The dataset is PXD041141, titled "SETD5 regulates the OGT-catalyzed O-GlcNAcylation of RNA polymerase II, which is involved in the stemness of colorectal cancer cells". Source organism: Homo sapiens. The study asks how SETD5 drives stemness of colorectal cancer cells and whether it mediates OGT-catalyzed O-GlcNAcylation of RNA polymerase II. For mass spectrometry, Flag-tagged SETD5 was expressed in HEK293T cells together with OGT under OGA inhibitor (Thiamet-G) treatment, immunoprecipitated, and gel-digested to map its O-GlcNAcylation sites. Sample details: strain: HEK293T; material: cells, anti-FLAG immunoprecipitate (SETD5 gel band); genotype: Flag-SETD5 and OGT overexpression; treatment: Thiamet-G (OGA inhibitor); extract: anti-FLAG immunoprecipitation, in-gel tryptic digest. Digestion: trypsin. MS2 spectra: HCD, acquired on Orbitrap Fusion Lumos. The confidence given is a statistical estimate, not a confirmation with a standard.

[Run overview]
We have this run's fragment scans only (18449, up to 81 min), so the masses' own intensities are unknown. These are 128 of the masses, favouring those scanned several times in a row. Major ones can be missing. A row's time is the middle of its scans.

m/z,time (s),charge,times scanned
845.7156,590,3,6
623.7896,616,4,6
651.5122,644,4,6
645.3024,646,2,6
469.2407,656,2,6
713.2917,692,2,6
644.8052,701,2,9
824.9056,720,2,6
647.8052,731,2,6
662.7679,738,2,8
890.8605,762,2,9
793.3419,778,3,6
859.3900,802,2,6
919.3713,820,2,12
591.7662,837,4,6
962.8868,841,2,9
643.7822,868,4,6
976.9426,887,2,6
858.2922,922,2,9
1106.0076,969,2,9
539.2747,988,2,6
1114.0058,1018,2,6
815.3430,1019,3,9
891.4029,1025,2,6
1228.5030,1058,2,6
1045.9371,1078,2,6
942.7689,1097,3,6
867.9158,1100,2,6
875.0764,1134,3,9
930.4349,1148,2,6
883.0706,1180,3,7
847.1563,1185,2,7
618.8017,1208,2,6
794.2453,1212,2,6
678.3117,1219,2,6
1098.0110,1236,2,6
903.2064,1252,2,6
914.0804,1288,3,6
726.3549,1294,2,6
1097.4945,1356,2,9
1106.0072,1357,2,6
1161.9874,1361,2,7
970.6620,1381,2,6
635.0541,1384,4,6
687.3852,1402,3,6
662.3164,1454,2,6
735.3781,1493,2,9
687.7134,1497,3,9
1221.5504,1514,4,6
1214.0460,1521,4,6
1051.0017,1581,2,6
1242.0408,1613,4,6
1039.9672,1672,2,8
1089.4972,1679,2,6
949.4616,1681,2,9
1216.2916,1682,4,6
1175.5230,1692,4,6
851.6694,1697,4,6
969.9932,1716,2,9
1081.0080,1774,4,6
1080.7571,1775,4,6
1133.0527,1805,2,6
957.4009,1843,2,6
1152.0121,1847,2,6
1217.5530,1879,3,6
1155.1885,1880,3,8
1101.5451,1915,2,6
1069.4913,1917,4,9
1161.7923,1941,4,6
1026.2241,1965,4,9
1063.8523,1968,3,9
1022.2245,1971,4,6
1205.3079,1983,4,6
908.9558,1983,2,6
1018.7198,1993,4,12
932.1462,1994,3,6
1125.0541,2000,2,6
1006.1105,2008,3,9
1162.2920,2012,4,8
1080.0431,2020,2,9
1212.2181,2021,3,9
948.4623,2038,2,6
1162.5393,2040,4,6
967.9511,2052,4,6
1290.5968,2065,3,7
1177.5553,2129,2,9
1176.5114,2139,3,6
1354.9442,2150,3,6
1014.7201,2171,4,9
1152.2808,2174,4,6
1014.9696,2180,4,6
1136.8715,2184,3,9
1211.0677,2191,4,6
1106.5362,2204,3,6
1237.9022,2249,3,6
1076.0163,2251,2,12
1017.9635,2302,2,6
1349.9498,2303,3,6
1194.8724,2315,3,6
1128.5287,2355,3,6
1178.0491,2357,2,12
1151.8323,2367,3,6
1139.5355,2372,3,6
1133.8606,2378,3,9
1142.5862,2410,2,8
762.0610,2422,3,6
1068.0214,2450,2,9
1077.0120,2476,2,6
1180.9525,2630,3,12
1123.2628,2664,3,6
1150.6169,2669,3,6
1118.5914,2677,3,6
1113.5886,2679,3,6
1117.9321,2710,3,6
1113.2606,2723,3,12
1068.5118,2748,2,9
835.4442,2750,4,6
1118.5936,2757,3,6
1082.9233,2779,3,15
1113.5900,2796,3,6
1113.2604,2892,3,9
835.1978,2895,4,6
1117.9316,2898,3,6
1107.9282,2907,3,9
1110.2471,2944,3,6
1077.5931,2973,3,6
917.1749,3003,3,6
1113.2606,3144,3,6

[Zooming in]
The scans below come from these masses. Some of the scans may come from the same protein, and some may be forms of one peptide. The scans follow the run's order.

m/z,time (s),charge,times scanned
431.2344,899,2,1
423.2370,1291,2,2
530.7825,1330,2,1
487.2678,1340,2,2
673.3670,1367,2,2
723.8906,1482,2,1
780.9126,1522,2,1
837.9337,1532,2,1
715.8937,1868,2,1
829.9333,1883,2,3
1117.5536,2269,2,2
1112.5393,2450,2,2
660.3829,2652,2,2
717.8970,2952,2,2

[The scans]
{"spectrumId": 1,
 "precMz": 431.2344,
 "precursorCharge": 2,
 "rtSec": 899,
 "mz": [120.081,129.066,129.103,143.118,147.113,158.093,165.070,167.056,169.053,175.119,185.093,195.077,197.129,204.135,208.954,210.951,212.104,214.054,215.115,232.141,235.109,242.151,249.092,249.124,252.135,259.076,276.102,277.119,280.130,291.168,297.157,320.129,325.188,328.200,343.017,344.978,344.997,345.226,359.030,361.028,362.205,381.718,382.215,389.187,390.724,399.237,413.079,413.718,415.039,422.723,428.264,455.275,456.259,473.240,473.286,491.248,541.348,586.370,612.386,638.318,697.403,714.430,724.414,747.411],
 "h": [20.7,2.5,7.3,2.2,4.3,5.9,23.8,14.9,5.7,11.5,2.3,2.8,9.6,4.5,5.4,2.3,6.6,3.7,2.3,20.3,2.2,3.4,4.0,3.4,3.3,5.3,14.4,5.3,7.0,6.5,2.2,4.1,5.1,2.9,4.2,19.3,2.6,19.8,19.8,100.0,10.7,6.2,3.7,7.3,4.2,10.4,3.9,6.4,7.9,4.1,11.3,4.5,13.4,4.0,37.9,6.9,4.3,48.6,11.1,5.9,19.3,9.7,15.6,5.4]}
Annotated peaks: 175.119 y1; 232.141 y2; 345.226 y3; 473.286 y4; 586.370 y5; 714.430 y6; 276.102 b2; 389.187 b3; 158.093 y1-NH3; 215.115 y2-NH3; 328.200 y3-NH3; 455.275 y4-H2O; 456.259 y4-NH3; 697.403 y6-NH3; 212.104 b2-CH4SO; 259.076 b2-NH3; 325.188 b3-CH4SO; 399.237 prec-CH4SO 2+; 422.723 prec-NH3 2+
Ranked matches:
1. M[Oxidation]QLQLGR 0.99

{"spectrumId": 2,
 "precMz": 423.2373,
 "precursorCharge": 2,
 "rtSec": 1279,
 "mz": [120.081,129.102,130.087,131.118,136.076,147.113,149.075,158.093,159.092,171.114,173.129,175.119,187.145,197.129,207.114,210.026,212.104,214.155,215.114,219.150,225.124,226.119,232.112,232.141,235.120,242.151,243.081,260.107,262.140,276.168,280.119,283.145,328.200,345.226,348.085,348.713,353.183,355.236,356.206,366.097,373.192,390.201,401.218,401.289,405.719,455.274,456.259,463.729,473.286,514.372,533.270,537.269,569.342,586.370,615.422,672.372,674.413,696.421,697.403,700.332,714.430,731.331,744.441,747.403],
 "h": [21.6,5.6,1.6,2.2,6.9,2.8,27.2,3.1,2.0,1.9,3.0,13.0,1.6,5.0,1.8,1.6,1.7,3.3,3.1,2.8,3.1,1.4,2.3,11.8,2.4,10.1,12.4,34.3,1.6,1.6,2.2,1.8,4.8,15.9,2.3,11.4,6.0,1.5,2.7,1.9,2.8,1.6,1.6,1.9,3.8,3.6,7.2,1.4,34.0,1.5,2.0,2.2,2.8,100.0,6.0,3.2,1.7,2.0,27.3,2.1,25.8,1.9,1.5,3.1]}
Relative to scan 1, the neutral mass is about 15.99 Da lighter. Shared peaks include that scan's y1, y2, y3, y4, y5 and y6. Moved by the same mass: that scan's b2 to 260.107, b3 to 373.192.
Annotated peaks: 175.119 y1; 232.141 y2; 345.226 y3; 473.286 y4; 586.370 y5; 714.430 y6; 260.107 b2; 373.192 b3; 158.093 y1-NH3; 215.114 y2-NH3; 328.200 y3-NH3; 455.274 y4-H2O; 456.259 y4-NH3; 569.342 y5-NH3; 697.403 y6-NH3; 243.081 b2-NH3; 232.112 a2; 171.114 internal-LG; 214.155 internal-QL-CO; 242.151 internal-QL; 355.236 internal-LQL
Ranked matches:
1. MQLQLGR 0.99

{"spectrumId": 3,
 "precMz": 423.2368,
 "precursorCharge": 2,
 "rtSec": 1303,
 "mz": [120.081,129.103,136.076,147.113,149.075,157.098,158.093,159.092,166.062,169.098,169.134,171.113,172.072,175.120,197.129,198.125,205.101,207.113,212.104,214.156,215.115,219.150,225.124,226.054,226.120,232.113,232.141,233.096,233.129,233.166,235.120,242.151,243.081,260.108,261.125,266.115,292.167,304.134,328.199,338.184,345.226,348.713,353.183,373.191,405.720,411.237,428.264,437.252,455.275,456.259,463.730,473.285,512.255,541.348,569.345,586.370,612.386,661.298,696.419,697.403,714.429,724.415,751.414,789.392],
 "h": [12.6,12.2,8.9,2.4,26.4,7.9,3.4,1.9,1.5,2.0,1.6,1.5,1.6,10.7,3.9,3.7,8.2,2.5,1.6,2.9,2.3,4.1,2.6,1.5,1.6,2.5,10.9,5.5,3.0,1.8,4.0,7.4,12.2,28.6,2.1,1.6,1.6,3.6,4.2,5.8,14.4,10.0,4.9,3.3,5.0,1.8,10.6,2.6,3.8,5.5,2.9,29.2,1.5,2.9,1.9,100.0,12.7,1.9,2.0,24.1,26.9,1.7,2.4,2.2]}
The same precursor as scan 2 and at about the same time. Shared peaks include that scan's b2, b3, y1, y2, y3, y4, y5 and y6.
Annotated peaks: 175.120 y1; 232.141 y2; 345.226 y3; 473.285 y4; 586.370 y5; 714.429 y6; 260.108 b2; 373.191 b3; 158.093 y1-NH3; 215.115 y2-NH3; 328.199 y3-NH3; 455.275 y4-H2O; 456.259 y4-NH3; 569.345 y5-NH3; 697.403 y6-NH3; 243.081 b2-NH3; 232.113 a2; 171.113 internal-LG; 214.156 internal-QL-CO; 242.151 internal-QL
Ranked matches:
1. MQLQLGR 0.99

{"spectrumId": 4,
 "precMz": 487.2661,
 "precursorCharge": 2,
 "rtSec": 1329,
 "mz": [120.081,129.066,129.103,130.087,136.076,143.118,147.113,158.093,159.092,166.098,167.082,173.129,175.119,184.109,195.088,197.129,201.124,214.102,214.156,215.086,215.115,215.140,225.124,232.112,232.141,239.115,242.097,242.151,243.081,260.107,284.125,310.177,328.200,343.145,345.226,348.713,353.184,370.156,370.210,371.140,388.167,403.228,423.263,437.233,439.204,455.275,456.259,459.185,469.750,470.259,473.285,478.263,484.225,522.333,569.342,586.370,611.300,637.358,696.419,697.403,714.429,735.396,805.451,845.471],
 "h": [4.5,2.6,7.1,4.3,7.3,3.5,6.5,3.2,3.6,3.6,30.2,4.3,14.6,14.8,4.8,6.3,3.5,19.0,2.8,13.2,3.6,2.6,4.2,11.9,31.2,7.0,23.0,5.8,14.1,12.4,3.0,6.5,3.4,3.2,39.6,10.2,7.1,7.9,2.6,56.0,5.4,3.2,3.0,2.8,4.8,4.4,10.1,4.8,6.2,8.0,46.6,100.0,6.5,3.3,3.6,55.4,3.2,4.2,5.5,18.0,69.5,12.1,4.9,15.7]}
Compared with scan 2, the neutral mass is about 128.06 Da heavier. Recurring here: scan 2's y1, y2, y3, y4, y5 and y6. Shifted by that mass: that scan's b2 to 388.167 (b3 here).
Annotated peaks: 175.119 y1; 232.141 y2; 345.226 y3; 473.285 y4; 586.370 y5; 714.429 y6; 845.471 y7; 260.107 b2; 388.167 b3; 158.093 y1-NH3; 215.115 y2-NH3; 328.200 y3-NH3; 455.275 y4-H2O; 456.259 y4-NH3; 569.342 y5-NH3; 697.403 y6-NH3; 242.097 b2-H2O; 243.081 b2-NH3; 370.156 b3-H2O; 371.140 b3-NH3; 484.225 b4-NH3; 611.300 b5-H2O; 232.112 a2; 478.263 prec-H2O 2+; 214.156 internal-QL-CO; 242.151 internal-QL; 370.210 internal-QLQ
Ranked matches:
1. QMQLQLGR 0.99

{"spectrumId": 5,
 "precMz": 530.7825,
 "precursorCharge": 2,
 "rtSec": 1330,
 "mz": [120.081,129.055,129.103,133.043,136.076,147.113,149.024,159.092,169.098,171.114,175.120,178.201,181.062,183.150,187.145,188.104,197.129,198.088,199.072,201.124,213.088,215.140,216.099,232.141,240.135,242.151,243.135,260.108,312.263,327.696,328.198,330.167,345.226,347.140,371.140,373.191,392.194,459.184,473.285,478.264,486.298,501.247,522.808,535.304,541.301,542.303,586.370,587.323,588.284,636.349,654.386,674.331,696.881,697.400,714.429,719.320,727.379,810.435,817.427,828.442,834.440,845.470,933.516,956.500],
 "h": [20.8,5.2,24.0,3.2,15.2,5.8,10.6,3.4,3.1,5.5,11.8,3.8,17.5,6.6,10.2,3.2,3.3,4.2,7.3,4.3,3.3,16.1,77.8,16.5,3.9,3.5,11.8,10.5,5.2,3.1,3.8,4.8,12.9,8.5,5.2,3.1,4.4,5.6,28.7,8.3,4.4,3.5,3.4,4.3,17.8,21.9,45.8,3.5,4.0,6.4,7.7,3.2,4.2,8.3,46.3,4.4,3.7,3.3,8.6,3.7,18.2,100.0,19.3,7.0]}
Compared with scan 4, the neutral mass is about 87.03 Da heavier. The peaks in common include scan 4's y1, y2, y3, y4, y5, y6 and y7. Moved by the same mass: scan 4's b2 to 347.140 (b3 here).
Annotated peaks: 175.120 y1; 232.141 y2; 345.226 y3; 473.285 y4; 586.370 y5; 714.429 y6; 845.470 y7; 216.099 b2; 347.140 b3; 588.284 b5; 328.198 y3-NH3; 697.400 y6-NH3; 828.442 y7-NH3; 956.500 y8-NH3; 198.088 b2-H2O; 199.072 b2-NH3; 188.104 a2; 171.114 internal-LG; 242.151 internal-QL; 260.108 internal-QM; 373.191 internal-MQL; 501.247 internal-QMQL
Ranked matches:
1. SQMQLQLGR 0.99

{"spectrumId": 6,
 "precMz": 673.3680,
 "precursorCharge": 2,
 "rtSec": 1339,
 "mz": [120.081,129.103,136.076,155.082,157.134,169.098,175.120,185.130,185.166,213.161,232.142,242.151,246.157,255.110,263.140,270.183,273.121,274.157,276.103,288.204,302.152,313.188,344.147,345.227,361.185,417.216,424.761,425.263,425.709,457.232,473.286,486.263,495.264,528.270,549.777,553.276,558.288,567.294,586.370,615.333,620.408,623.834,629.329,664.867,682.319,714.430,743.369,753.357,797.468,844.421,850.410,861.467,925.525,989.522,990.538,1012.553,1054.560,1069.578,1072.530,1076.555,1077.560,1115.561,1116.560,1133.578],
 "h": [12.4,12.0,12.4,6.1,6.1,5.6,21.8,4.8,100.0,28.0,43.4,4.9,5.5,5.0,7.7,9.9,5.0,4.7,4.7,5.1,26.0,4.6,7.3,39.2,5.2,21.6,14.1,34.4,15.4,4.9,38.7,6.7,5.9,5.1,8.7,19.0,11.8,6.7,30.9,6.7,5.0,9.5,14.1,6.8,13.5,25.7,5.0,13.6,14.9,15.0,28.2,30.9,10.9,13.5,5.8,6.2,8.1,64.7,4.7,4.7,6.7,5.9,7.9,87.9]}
Compared with scan 1, this peptide measures about 484.27 Da heavier. Recurring here: scan 1's y1, y2, y3, y4, y5 and y6.
Annotated peaks: 175.120 y1; 232.142 y2; 345.227 y3; 473.286 y4; 586.370 y5; 714.430 y6; 861.467 y7; 989.522 y8; 495.264 y8 2+; 1076.555 y9; 1133.578 y10; 567.294 y10 2+; 623.834 y11 2+; 213.161 b2; 270.183 b3; 797.468 y7-CH4SO; 925.525 y8-CH4SO; 1012.553 y9-CH4SO; 1069.578 y10-CH4SO; 1115.561 y10-H2O; 1116.560 y10-NH3; 558.288 y10-H2O 2+; 185.166 a2; 242.151 internal-QL; 255.110 internal-GSQ-H2O; 273.121 internal-GSQ; 276.103 internal-QM[Oxidation]
Ranked matches:
1. VIGSQM[Oxidation]QLQLGR 0.99

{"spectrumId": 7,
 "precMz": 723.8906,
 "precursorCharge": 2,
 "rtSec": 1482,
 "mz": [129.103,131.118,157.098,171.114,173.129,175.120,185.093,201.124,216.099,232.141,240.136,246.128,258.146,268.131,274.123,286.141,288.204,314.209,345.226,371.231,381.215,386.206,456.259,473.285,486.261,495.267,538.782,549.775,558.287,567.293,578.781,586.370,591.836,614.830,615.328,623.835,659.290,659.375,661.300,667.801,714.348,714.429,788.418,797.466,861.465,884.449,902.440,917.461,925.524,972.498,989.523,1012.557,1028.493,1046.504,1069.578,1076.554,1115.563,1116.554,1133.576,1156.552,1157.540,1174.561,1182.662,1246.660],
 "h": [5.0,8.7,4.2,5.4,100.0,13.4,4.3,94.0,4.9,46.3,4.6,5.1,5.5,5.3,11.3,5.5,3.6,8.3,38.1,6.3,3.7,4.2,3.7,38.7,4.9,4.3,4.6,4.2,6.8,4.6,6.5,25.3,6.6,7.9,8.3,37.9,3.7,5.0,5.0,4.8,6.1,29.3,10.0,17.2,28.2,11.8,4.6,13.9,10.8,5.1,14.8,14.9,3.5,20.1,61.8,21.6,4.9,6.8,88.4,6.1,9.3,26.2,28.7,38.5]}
Compared with scan 6, the neutral mass is about 101.05 Da heavier. The peaks in common include that scan's y6, y7, y8, y8 2+, y9, y10, y10 2+ and y11 2+. Moved by the same mass: that scan's b2 to 314.209 (b3 here), b3 to 371.231 (b4 here).
Annotated peaks: 175.120 y1; 232.141 y2; 345.226 y3; 473.285 y4; 586.370 y5; 714.429 y6; 861.465 y7; 989.523 y8; 495.267 y8 2+; 1076.554 y9; 538.782 y9 2+; 1133.576 y10; 567.293 y10 2+; 1246.660 y11; 623.835 y11 2+; 201.124 b2; 314.209 b3; 371.231 b4; 456.259 y4-NH3; 797.466 y7-CH4SO; 925.524 y8-CH4SO; 972.498 y8-NH3; 1012.557 y9-CH4SO; 1069.578 y10-CH4SO; 1115.563 y10-H2O; 1116.554 y10-NH3; 558.287 y10-H2O 2+; 1182.662 y11-CH4SO; 591.836 y11-CH4SO 2+; 614.830 y11-H2O 2+; 173.129 a2; 171.114 internal-IG; 216.099 internal-SQ; 240.136 internal-IGS-H2O; 258.146 internal-IGS; 386.206 internal-IGSQ; 615.328 y11-H2O 2+ isotope
Ranked matches:
1. TVIGSQM[Oxidation]QLQLGR 0.99

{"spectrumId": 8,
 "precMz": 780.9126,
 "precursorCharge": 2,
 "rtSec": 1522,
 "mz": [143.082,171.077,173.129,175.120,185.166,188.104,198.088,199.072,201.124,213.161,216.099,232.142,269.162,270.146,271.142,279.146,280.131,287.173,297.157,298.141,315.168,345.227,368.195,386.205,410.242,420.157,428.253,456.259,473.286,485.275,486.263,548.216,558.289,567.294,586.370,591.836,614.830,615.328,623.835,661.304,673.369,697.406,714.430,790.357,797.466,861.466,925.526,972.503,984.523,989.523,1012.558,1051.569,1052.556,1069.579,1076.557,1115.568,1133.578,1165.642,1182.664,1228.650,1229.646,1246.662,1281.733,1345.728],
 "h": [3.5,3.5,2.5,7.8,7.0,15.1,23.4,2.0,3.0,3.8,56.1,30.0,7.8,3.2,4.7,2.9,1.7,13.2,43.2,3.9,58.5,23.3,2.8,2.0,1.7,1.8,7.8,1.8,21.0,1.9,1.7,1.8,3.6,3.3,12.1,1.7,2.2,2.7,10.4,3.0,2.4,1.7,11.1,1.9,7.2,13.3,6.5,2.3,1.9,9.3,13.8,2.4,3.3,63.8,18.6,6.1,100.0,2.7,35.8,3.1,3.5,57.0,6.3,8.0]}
Compared with scan 7, the neutral mass is about 114.04 Da heavier. Recurring here: scan 7's y6, y7, y8, y9, y10, y10 2+, y11 and y11 2+. Shifted by that mass: scan 7's b2 to 315.168 (b3 here), b3 to 428.253 (b4 here), b4 to 485.275 (b5 here).
Annotated peaks: 175.120 y1; 232.142 y2; 345.227 y3; 473.286 y4; 586.370 y5; 714.430 y6; 861.466 y7; 989.523 y8; 1076.557 y9; 1133.578 y10; 567.294 y10 2+; 1246.662 y11; 623.835 y11 2+; 1345.728 y12; 673.369 y12 2+; 216.099 b2; 315.168 b3; 428.253 b4; 485.275 b5; 456.259 y4-NH3; 697.406 y6-NH3; 797.466 y7-CH4SO; 925.526 y8-CH4SO; 972.503 y8-NH3; 1012.558 y9-CH4SO; 1069.579 y10-CH4SO; 1115.568 y10-H2O; 558.289 y10-H2O 2+; 1182.664 y11-CH4SO; 1228.650 y11-H2O; 1229.646 y11-NH3; 591.836 y11-CH4SO 2+; 614.830 y11-H2O 2+; 615.328 y11-NH3 2+; 1281.733 y12-CH4SO; 198.088 b2-H2O; 199.072 b2-NH3; 297.157 b3-H2O; 298.141 b3-NH3; 410.242 b4-H2O; 188.104 a2; 287.173 a3; 173.129 internal-TV-CO; 185.166 internal-VI-CO; 201.124 internal-TV; 213.161 internal-VI; 386.205 internal-IGSQ; 420.157 internal-GSQM[Oxidation]
Ranked matches:
1. NTVIGSQM[Oxidation]QLQLGR 0.99

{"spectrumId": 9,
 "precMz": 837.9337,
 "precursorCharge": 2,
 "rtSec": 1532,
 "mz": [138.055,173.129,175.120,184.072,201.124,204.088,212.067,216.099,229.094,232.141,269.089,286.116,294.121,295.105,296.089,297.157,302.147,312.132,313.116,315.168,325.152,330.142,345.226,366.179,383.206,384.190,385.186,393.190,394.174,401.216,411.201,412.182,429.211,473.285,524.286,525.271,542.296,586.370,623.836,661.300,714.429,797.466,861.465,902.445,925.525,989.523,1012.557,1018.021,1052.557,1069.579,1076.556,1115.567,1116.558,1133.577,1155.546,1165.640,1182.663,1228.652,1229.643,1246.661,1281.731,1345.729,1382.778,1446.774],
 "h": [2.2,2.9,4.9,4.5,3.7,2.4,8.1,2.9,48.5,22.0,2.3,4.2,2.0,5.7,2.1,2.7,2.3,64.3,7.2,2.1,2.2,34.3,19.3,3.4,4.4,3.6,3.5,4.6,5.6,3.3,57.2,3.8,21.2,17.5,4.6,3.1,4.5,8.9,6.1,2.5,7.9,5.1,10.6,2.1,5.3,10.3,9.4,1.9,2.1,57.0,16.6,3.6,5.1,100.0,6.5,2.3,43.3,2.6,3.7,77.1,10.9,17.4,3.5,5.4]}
Compared with scan 8, this peptide measures about 114.04 Da heavier. Shared peaks include scan 8's y6, y7, y8, y9, y10, y11, y11 2+ and y12. Moved by the same mass: that scan's b2 to 330.142 (b3 here), b3 to 429.211 (b4 here), b4 to 542.296 (b5 here).
Annotated peaks: 175.120 y1; 232.141 y2; 345.226 y3; 473.285 y4; 586.370 y5; 714.429 y6; 861.465 y7; 989.523 y8; 1076.556 y9; 1133.577 y10; 1246.661 y11; 623.836 y11 2+; 1345.729 y12; 1446.774 y13; 229.094 b2; 330.142 b3; 429.211 b4; 542.296 b5; 797.466 y7-CH4SO; 925.525 y8-CH4SO; 1012.557 y9-CH4SO; 1069.579 y10-CH4SO; 1115.567 y10-H2O; 1116.558 y10-NH3; 1182.663 y11-CH4SO; 1228.652 y11-H2O; 1229.643 y11-NH3; 1281.731 y12-CH4SO; 1382.778 y13-CH4SO; 212.067 b2-NH3; 312.132 b3-H2O; 313.116 b3-NH3; 411.201 b4-H2O; 412.182 b4-NH3; 524.286 b5-H2O; 525.271 b5-NH3; 302.147 a3; 401.216 a4; 173.129 internal-TV-CO; 201.124 internal-TV; 216.099 internal-NT; 297.157 internal-NTV-H2O; 315.168 internal-NTV
Ranked matches:
1. NNTVIGSQM[Oxidation]QLQLGR 0.99

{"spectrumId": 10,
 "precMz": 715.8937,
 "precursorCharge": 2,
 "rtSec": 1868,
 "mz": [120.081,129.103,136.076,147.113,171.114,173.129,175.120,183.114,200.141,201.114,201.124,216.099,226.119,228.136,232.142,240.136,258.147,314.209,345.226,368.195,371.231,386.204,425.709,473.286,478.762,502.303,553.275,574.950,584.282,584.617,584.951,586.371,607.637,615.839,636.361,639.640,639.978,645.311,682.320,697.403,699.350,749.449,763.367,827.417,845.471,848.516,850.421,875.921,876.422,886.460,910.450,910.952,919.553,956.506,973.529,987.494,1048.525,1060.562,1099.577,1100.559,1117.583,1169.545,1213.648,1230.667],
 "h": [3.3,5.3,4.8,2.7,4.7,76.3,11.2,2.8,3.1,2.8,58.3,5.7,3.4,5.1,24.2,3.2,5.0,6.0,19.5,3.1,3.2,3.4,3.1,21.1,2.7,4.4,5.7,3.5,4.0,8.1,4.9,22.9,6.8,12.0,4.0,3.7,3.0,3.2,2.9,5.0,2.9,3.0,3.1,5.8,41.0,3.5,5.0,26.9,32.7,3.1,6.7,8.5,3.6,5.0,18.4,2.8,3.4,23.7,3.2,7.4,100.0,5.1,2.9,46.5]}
Against scan 7, the neutral mass is about 15.99 Da lighter. Shared peaks include scan 7's b2, b3, b4, y1, y2, y3, y4 and y5. Shifted by that mass: scan 7's y7 to 845.471, y8 to 973.529, y9 to 1060.562, y10 to 1117.583, y11 to 1230.667.
Annotated peaks: 175.120 y1; 232.142 y2; 345.226 y3; 473.286 y4; 586.371 y5; 845.471 y7; 973.529 y8; 1060.562 y9; 1117.583 y10; 1230.667 y11; 615.839 y11 2+; 201.124 b2; 314.209 b3; 371.231 b4; 697.403 y6-NH3; 956.506 y8-NH3; 1099.577 y10-H2O; 1100.559 y10-NH3; 1213.648 y11-NH3; 183.114 b2-H2O; 699.350 b7-H2O; 827.417 b8-H2O; 173.129 a2; 171.114 internal-IG; 216.099 internal-SQ; 240.136 internal-IGS-H2O; 258.147 internal-IGS; 386.204 internal-IGSQ
Ranked matches:
1. TVIGSQMQLQLGR 0.99

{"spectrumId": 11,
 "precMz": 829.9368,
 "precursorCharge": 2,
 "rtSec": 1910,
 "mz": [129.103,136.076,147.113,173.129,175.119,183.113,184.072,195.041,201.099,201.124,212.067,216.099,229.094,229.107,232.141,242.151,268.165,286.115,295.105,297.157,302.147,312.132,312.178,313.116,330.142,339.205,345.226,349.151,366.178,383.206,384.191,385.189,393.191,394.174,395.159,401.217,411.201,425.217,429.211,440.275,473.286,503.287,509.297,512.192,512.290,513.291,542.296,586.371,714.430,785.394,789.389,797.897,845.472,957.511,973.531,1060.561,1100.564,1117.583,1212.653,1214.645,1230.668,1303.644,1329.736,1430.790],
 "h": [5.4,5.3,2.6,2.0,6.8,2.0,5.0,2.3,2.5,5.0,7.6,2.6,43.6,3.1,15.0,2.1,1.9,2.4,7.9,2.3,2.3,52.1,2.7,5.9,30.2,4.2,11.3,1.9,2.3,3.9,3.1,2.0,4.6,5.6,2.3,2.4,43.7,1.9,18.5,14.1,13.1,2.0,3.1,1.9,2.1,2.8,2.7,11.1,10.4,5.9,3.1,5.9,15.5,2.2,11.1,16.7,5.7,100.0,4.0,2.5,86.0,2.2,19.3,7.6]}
Compared with scan 9, this peptide measures about 15.99 Da lighter. Shared peaks include that scan's b4, b5, y1, y2, y3, y4, y5 and y6. Moved by the same mass: that scan's y7 to 845.472, y8 to 973.531, y9 to 1060.561, y10 to 1117.583, y11 to 1230.668.
Annotated peaks: 175.119 y1; 232.141 y2; 345.226 y3; 473.286 y4; 586.371 y5; 714.430 y6; 845.472 y7; 973.531 y8; 1060.561 y9; 1117.583 y10; 1230.668 y11; 1329.736 y12; 1430.790 y13; 229.094 b2; 330.142 b3; 429.211 b4; 542.296 b5; 1100.564 y10-NH3; 1212.653 y11-H2O; 212.067 b2-NH3; 312.132 b3-H2O; 313.116 b3-NH3; 411.201 b4-H2O; 201.099 a2; 302.147 a3; 401.217 a4; 173.129 internal-TV-CO; 183.113 internal-TV-H2O; 201.124 internal-TV; 216.099 internal-NT; 242.151 internal-QL
Ranked matches:
1. NNTVIGSQMQLQLGR 0.99

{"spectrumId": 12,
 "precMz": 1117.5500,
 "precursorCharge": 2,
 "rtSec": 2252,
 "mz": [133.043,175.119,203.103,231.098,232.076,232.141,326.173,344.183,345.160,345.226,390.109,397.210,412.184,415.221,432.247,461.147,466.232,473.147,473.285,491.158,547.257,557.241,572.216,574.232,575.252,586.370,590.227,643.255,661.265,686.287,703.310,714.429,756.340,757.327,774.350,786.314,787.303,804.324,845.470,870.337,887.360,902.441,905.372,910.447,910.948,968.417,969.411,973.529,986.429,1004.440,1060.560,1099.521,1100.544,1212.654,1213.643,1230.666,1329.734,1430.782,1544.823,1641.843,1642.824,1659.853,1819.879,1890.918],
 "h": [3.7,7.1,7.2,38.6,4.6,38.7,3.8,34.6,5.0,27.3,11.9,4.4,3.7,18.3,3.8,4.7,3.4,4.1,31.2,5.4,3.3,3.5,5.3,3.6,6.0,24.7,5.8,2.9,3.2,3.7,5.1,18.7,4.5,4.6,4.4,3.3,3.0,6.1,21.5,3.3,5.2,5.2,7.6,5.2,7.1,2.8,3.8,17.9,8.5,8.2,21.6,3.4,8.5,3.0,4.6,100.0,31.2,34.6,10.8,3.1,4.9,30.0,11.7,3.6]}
Relative to scan 11, this peptide measures about 575.23 Da heavier. Recurring here: that scan's y5, y6, y7, y8, y9, y11, y12 and y13. Shifted by that mass: scan 11's b2 to 804.324 (b7 here), b3 to 905.372 (b8 here), b4 to 1004.440 (b9 here).
Annotated peaks: 175.119 y1; 232.141 y2; 345.226 y3; 473.285 y4; 586.370 y5; 714.429 y6; 845.470 y7; 973.529 y8; 1060.560 y9; 1230.666 y11; 1329.734 y12; 1430.782 y13; 1544.823 y14; 1659.853 y15; 1819.879 y16; 910.447 y16 2+; 1890.918 y17; 231.098 b2; 344.183 b3; 415.221 b4; 575.252 b5; 804.324 b7; 905.372 b8; 1004.440 b9; 1212.654 y11-H2O; 1213.643 y11-NH3; 1641.843 y15-H2O; 1642.824 y15-NH3; 326.173 b3-H2O; 397.210 b4-H2O; 557.241 b5-H2O; 786.314 b7-H2O; 787.303 b7-NH3; 887.360 b8-H2O; 986.429 b9-H2O; 1099.521 b10-H2O; 203.103 a2; 547.257 a5; 232.076 internal-AC[Carbamidomethyl]; 345.160 internal-LAC[Carbamidomethyl]; 390.109 internal-C[Carbamidomethyl]N[Deamidated]N; 461.147 internal-AC[Carbamidomethyl]N[Deamidated]N; 491.158 internal-C[Carbamidomethyl]N[Deamidated]NT; 133.043 Imm-C(cam); 910.948 y16 2+ isotope
Ranked matches:
1. TELAC[Carbamidomethyl]N[Deamidated]NTVIGSQMQLQLGR 0.85
2. TELAC[Carbamidomethyl]NN[Deamidated]TVIGSQMQLQLGR 0.10

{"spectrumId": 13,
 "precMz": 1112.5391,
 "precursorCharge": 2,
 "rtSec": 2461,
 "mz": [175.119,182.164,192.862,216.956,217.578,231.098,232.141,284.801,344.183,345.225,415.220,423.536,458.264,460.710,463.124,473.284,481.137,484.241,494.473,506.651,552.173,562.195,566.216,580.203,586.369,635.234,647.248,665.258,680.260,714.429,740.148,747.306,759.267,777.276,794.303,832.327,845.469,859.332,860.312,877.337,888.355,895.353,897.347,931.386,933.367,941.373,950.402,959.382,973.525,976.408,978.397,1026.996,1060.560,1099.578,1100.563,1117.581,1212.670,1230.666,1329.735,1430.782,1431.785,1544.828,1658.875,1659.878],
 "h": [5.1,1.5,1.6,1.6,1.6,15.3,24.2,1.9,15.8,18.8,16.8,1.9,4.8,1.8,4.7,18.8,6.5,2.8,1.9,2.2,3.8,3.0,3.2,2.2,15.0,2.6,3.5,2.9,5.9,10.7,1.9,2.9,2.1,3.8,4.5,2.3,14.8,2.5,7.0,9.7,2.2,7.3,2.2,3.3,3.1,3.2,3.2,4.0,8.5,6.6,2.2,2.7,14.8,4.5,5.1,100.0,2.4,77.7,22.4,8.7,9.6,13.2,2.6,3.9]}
Compared with scan 12, this peptide measures about 10.02 Da lighter. The peaks in common include scan 12's y6, y7, y8, y9, y11, y12, y13 and y14. Shifted by that mass: that scan's b7 to 794.303, b8 to 895.353.
Annotated peaks: 175.119 y1; 232.141 y2; 345.225 y3; 473.284 y4; 586.369 y5; 714.429 y6; 845.469 y7; 973.525 y8; 1060.560 y9; 1117.581 y10; 1230.666 y11; 1329.735 y12; 1430.782 y13; 1544.828 y14; 1658.875 y15; 231.098 b2; 344.183 b3; 415.220 b4; 566.216 b5; 680.260 b6; 794.303 b7; 895.353 b8; 1099.578 y10-H2O; 1100.563 y10-NH3; 777.276 b7-NH3; 877.337 b8-H2O; 976.408 b9-H2O; 481.137 internal-C[Trioxidation]NNT; 1431.785 y13 isotope; 1659.878 y15 isotope
Ranked matches:
1. TELAC[Trioxidation]NNTVIGSQMQLQLGR 0.90

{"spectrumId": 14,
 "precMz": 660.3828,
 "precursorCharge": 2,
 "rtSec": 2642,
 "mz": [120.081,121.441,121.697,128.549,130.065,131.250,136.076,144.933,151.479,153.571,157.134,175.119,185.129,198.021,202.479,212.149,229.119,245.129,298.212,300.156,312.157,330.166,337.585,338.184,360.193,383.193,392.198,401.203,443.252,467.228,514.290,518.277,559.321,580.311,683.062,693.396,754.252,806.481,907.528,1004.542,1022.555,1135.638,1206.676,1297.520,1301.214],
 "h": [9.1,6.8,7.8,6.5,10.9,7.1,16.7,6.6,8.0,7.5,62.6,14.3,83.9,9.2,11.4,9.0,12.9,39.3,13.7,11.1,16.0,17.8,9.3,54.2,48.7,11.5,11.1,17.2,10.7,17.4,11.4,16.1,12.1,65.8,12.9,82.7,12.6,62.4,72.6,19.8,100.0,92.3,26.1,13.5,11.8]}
Annotated peaks: 175.119 y1; 338.184 y2; 467.228 y3; 580.311 y4; 693.396 y5; 806.481 y6; 907.528 y7; 1022.555 y8; 1135.638 y9; 1206.676 y10; 185.129 b2; 298.212 b3; 514.290 b5; 1004.542 y8-H2O; 559.321 y9-H2O 2+; 157.134 a2; 229.119 internal-LD; 300.156 internal-ALD; 312.157 internal-LDT-H2O; 330.166 internal-LDT; 401.203 internal-ALDT; 443.252 internal-LDTL; 136.076 Imm-Y
Ranked matches:
1. LALDTLIIEYR 0.99

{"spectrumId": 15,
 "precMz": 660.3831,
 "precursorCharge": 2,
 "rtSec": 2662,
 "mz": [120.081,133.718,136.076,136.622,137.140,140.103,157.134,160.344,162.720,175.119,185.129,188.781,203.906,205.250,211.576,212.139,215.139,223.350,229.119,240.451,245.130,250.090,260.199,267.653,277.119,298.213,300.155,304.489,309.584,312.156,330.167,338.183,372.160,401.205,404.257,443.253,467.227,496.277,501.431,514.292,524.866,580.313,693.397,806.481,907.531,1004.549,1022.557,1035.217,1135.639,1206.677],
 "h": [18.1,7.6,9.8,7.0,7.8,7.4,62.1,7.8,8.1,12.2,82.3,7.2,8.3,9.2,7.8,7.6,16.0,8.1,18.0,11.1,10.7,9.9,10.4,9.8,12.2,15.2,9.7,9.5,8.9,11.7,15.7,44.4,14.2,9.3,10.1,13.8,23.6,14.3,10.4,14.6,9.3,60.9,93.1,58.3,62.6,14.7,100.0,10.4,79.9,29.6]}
The same precursor as scan 14 and at about the same time. Recurring here: that scan's y3, y4, y5, y6, y7, y8, y9 and y10.
Annotated peaks: 175.119 y1; 338.183 y2; 467.227 y3; 580.313 y4; 693.397 y5; 806.481 y6; 907.531 y7; 1022.557 y8; 1135.639 y9; 1206.677 y10; 185.129 b2; 298.213 b3; 514.292 b5; 1004.549 y8-H2O; 496.277 b5-H2O; 157.134 a2; 215.139 internal-TL; 229.119 internal-LD; 300.155 internal-ALD; 312.156 internal-LDT-H2O; 330.167 internal-LDT; 401.205 internal-ALDT; 443.253 internal-LDTL; 136.076 Imm-Y
Ranked matches:
1. LALDTLIIEYR 0.99

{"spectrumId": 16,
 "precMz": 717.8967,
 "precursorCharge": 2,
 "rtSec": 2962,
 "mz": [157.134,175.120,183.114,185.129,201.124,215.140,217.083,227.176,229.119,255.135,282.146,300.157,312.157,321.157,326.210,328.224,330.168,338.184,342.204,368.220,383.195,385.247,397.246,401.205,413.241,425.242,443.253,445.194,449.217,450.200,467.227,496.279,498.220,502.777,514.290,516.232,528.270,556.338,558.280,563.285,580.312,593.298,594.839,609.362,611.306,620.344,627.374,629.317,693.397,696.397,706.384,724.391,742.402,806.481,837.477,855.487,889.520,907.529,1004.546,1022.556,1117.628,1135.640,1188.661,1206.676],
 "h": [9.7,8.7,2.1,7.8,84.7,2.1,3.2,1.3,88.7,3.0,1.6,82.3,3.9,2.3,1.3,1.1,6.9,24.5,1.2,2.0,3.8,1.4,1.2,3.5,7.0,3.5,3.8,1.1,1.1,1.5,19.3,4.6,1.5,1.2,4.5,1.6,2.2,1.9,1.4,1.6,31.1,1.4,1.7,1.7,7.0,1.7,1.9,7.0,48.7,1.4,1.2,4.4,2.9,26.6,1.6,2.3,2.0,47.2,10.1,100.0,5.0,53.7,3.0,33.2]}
Relative to scan 15, this peptide measures about 115.03 Da heavier. Recurring here: scan 15's y3, y4, y5, y6, y7, y8, y9 and y10. Moved by the same mass: that scan's b2 to 300.157 (b3 here), b3 to 413.241 (b4 here), b5 to 629.317 (b6 here).
Annotated peaks: 175.120 y1; 338.184 y2; 467.227 y3; 580.312 y4; 693.397 y5; 806.481 y6; 907.529 y7; 1022.556 y8; 1135.640 y9; 1206.676 y10; 229.119 b2; 300.157 b3; 413.241 b4; 528.270 b5; 629.317 b6; 742.402 b7; 855.487 b8; 321.157 y2-NH3; 449.217 y3-H2O; 450.200 y3-NH3; 563.285 y4-NH3; 889.520 y7-H2O; 1004.546 y8-H2O; 502.777 y8-H2O 2+; 1117.628 y9-H2O; 1188.661 y10-H2O; 594.839 y10-H2O 2+; 282.146 b3-H2O; 611.306 b6-H2O; 724.391 b7-H2O; 837.477 b8-H2O; 201.124 a2; 385.247 a4; 157.134 internal-LA-CO; 185.129 internal-LA; 215.140 internal-TL; 217.083 internal-DT; 227.176 internal-LI; 312.157 internal-LDT-H2O; 328.224 internal-TLI; 330.168 internal-LDT; 401.205 internal-ALDT; 443.253 internal-LDTL
Ranked matches:
1. DLALDTLIIEYR 0.99

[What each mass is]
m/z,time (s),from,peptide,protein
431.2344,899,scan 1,M[Oxidation]QLQLGR,SETD5
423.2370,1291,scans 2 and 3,MQLQLGR,SETD5
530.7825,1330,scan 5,SQMQLQLGR,SETD5
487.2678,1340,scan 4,QMQLQLGR,SETD5
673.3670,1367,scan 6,VIGSQM[Oxidation]QLQLGR,SETD5
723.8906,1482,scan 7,TVIGSQM[Oxidation]QLQLGR,SETD5
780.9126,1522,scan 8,NTVIGSQM[Oxidation]QLQLGR,SETD5
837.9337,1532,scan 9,NNTVIGSQM[Oxidation]QLQLGR,SETD5
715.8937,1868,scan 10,TVIGSQMQLQLGR,SETD5
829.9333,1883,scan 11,NNTVIGSQMQLQLGR,SETD5
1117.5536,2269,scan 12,TELAC[Carbamidomethyl]N[Deamidated]NTVIGSQMQLQLGR (site uncertain),SETD5
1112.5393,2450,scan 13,TELAC[Trioxidation]NNTVIGSQMQLQLGR,SETD5
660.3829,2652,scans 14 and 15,LALDTLIIEYR,SETD5
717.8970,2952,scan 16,DLALDTLIIEYR,SETD5

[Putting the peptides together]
- Scans 1, 2, 3, 4, 5, 6, 7, 8, 9, 10, 11, 12, 13, 14, 15 and 16: 10 peptides of Histone-lysine N-methyltransferase SETD5 (SETD5, Q9C0A6). These scans cover residues 256-275 and 291-302 of its 1442 residues.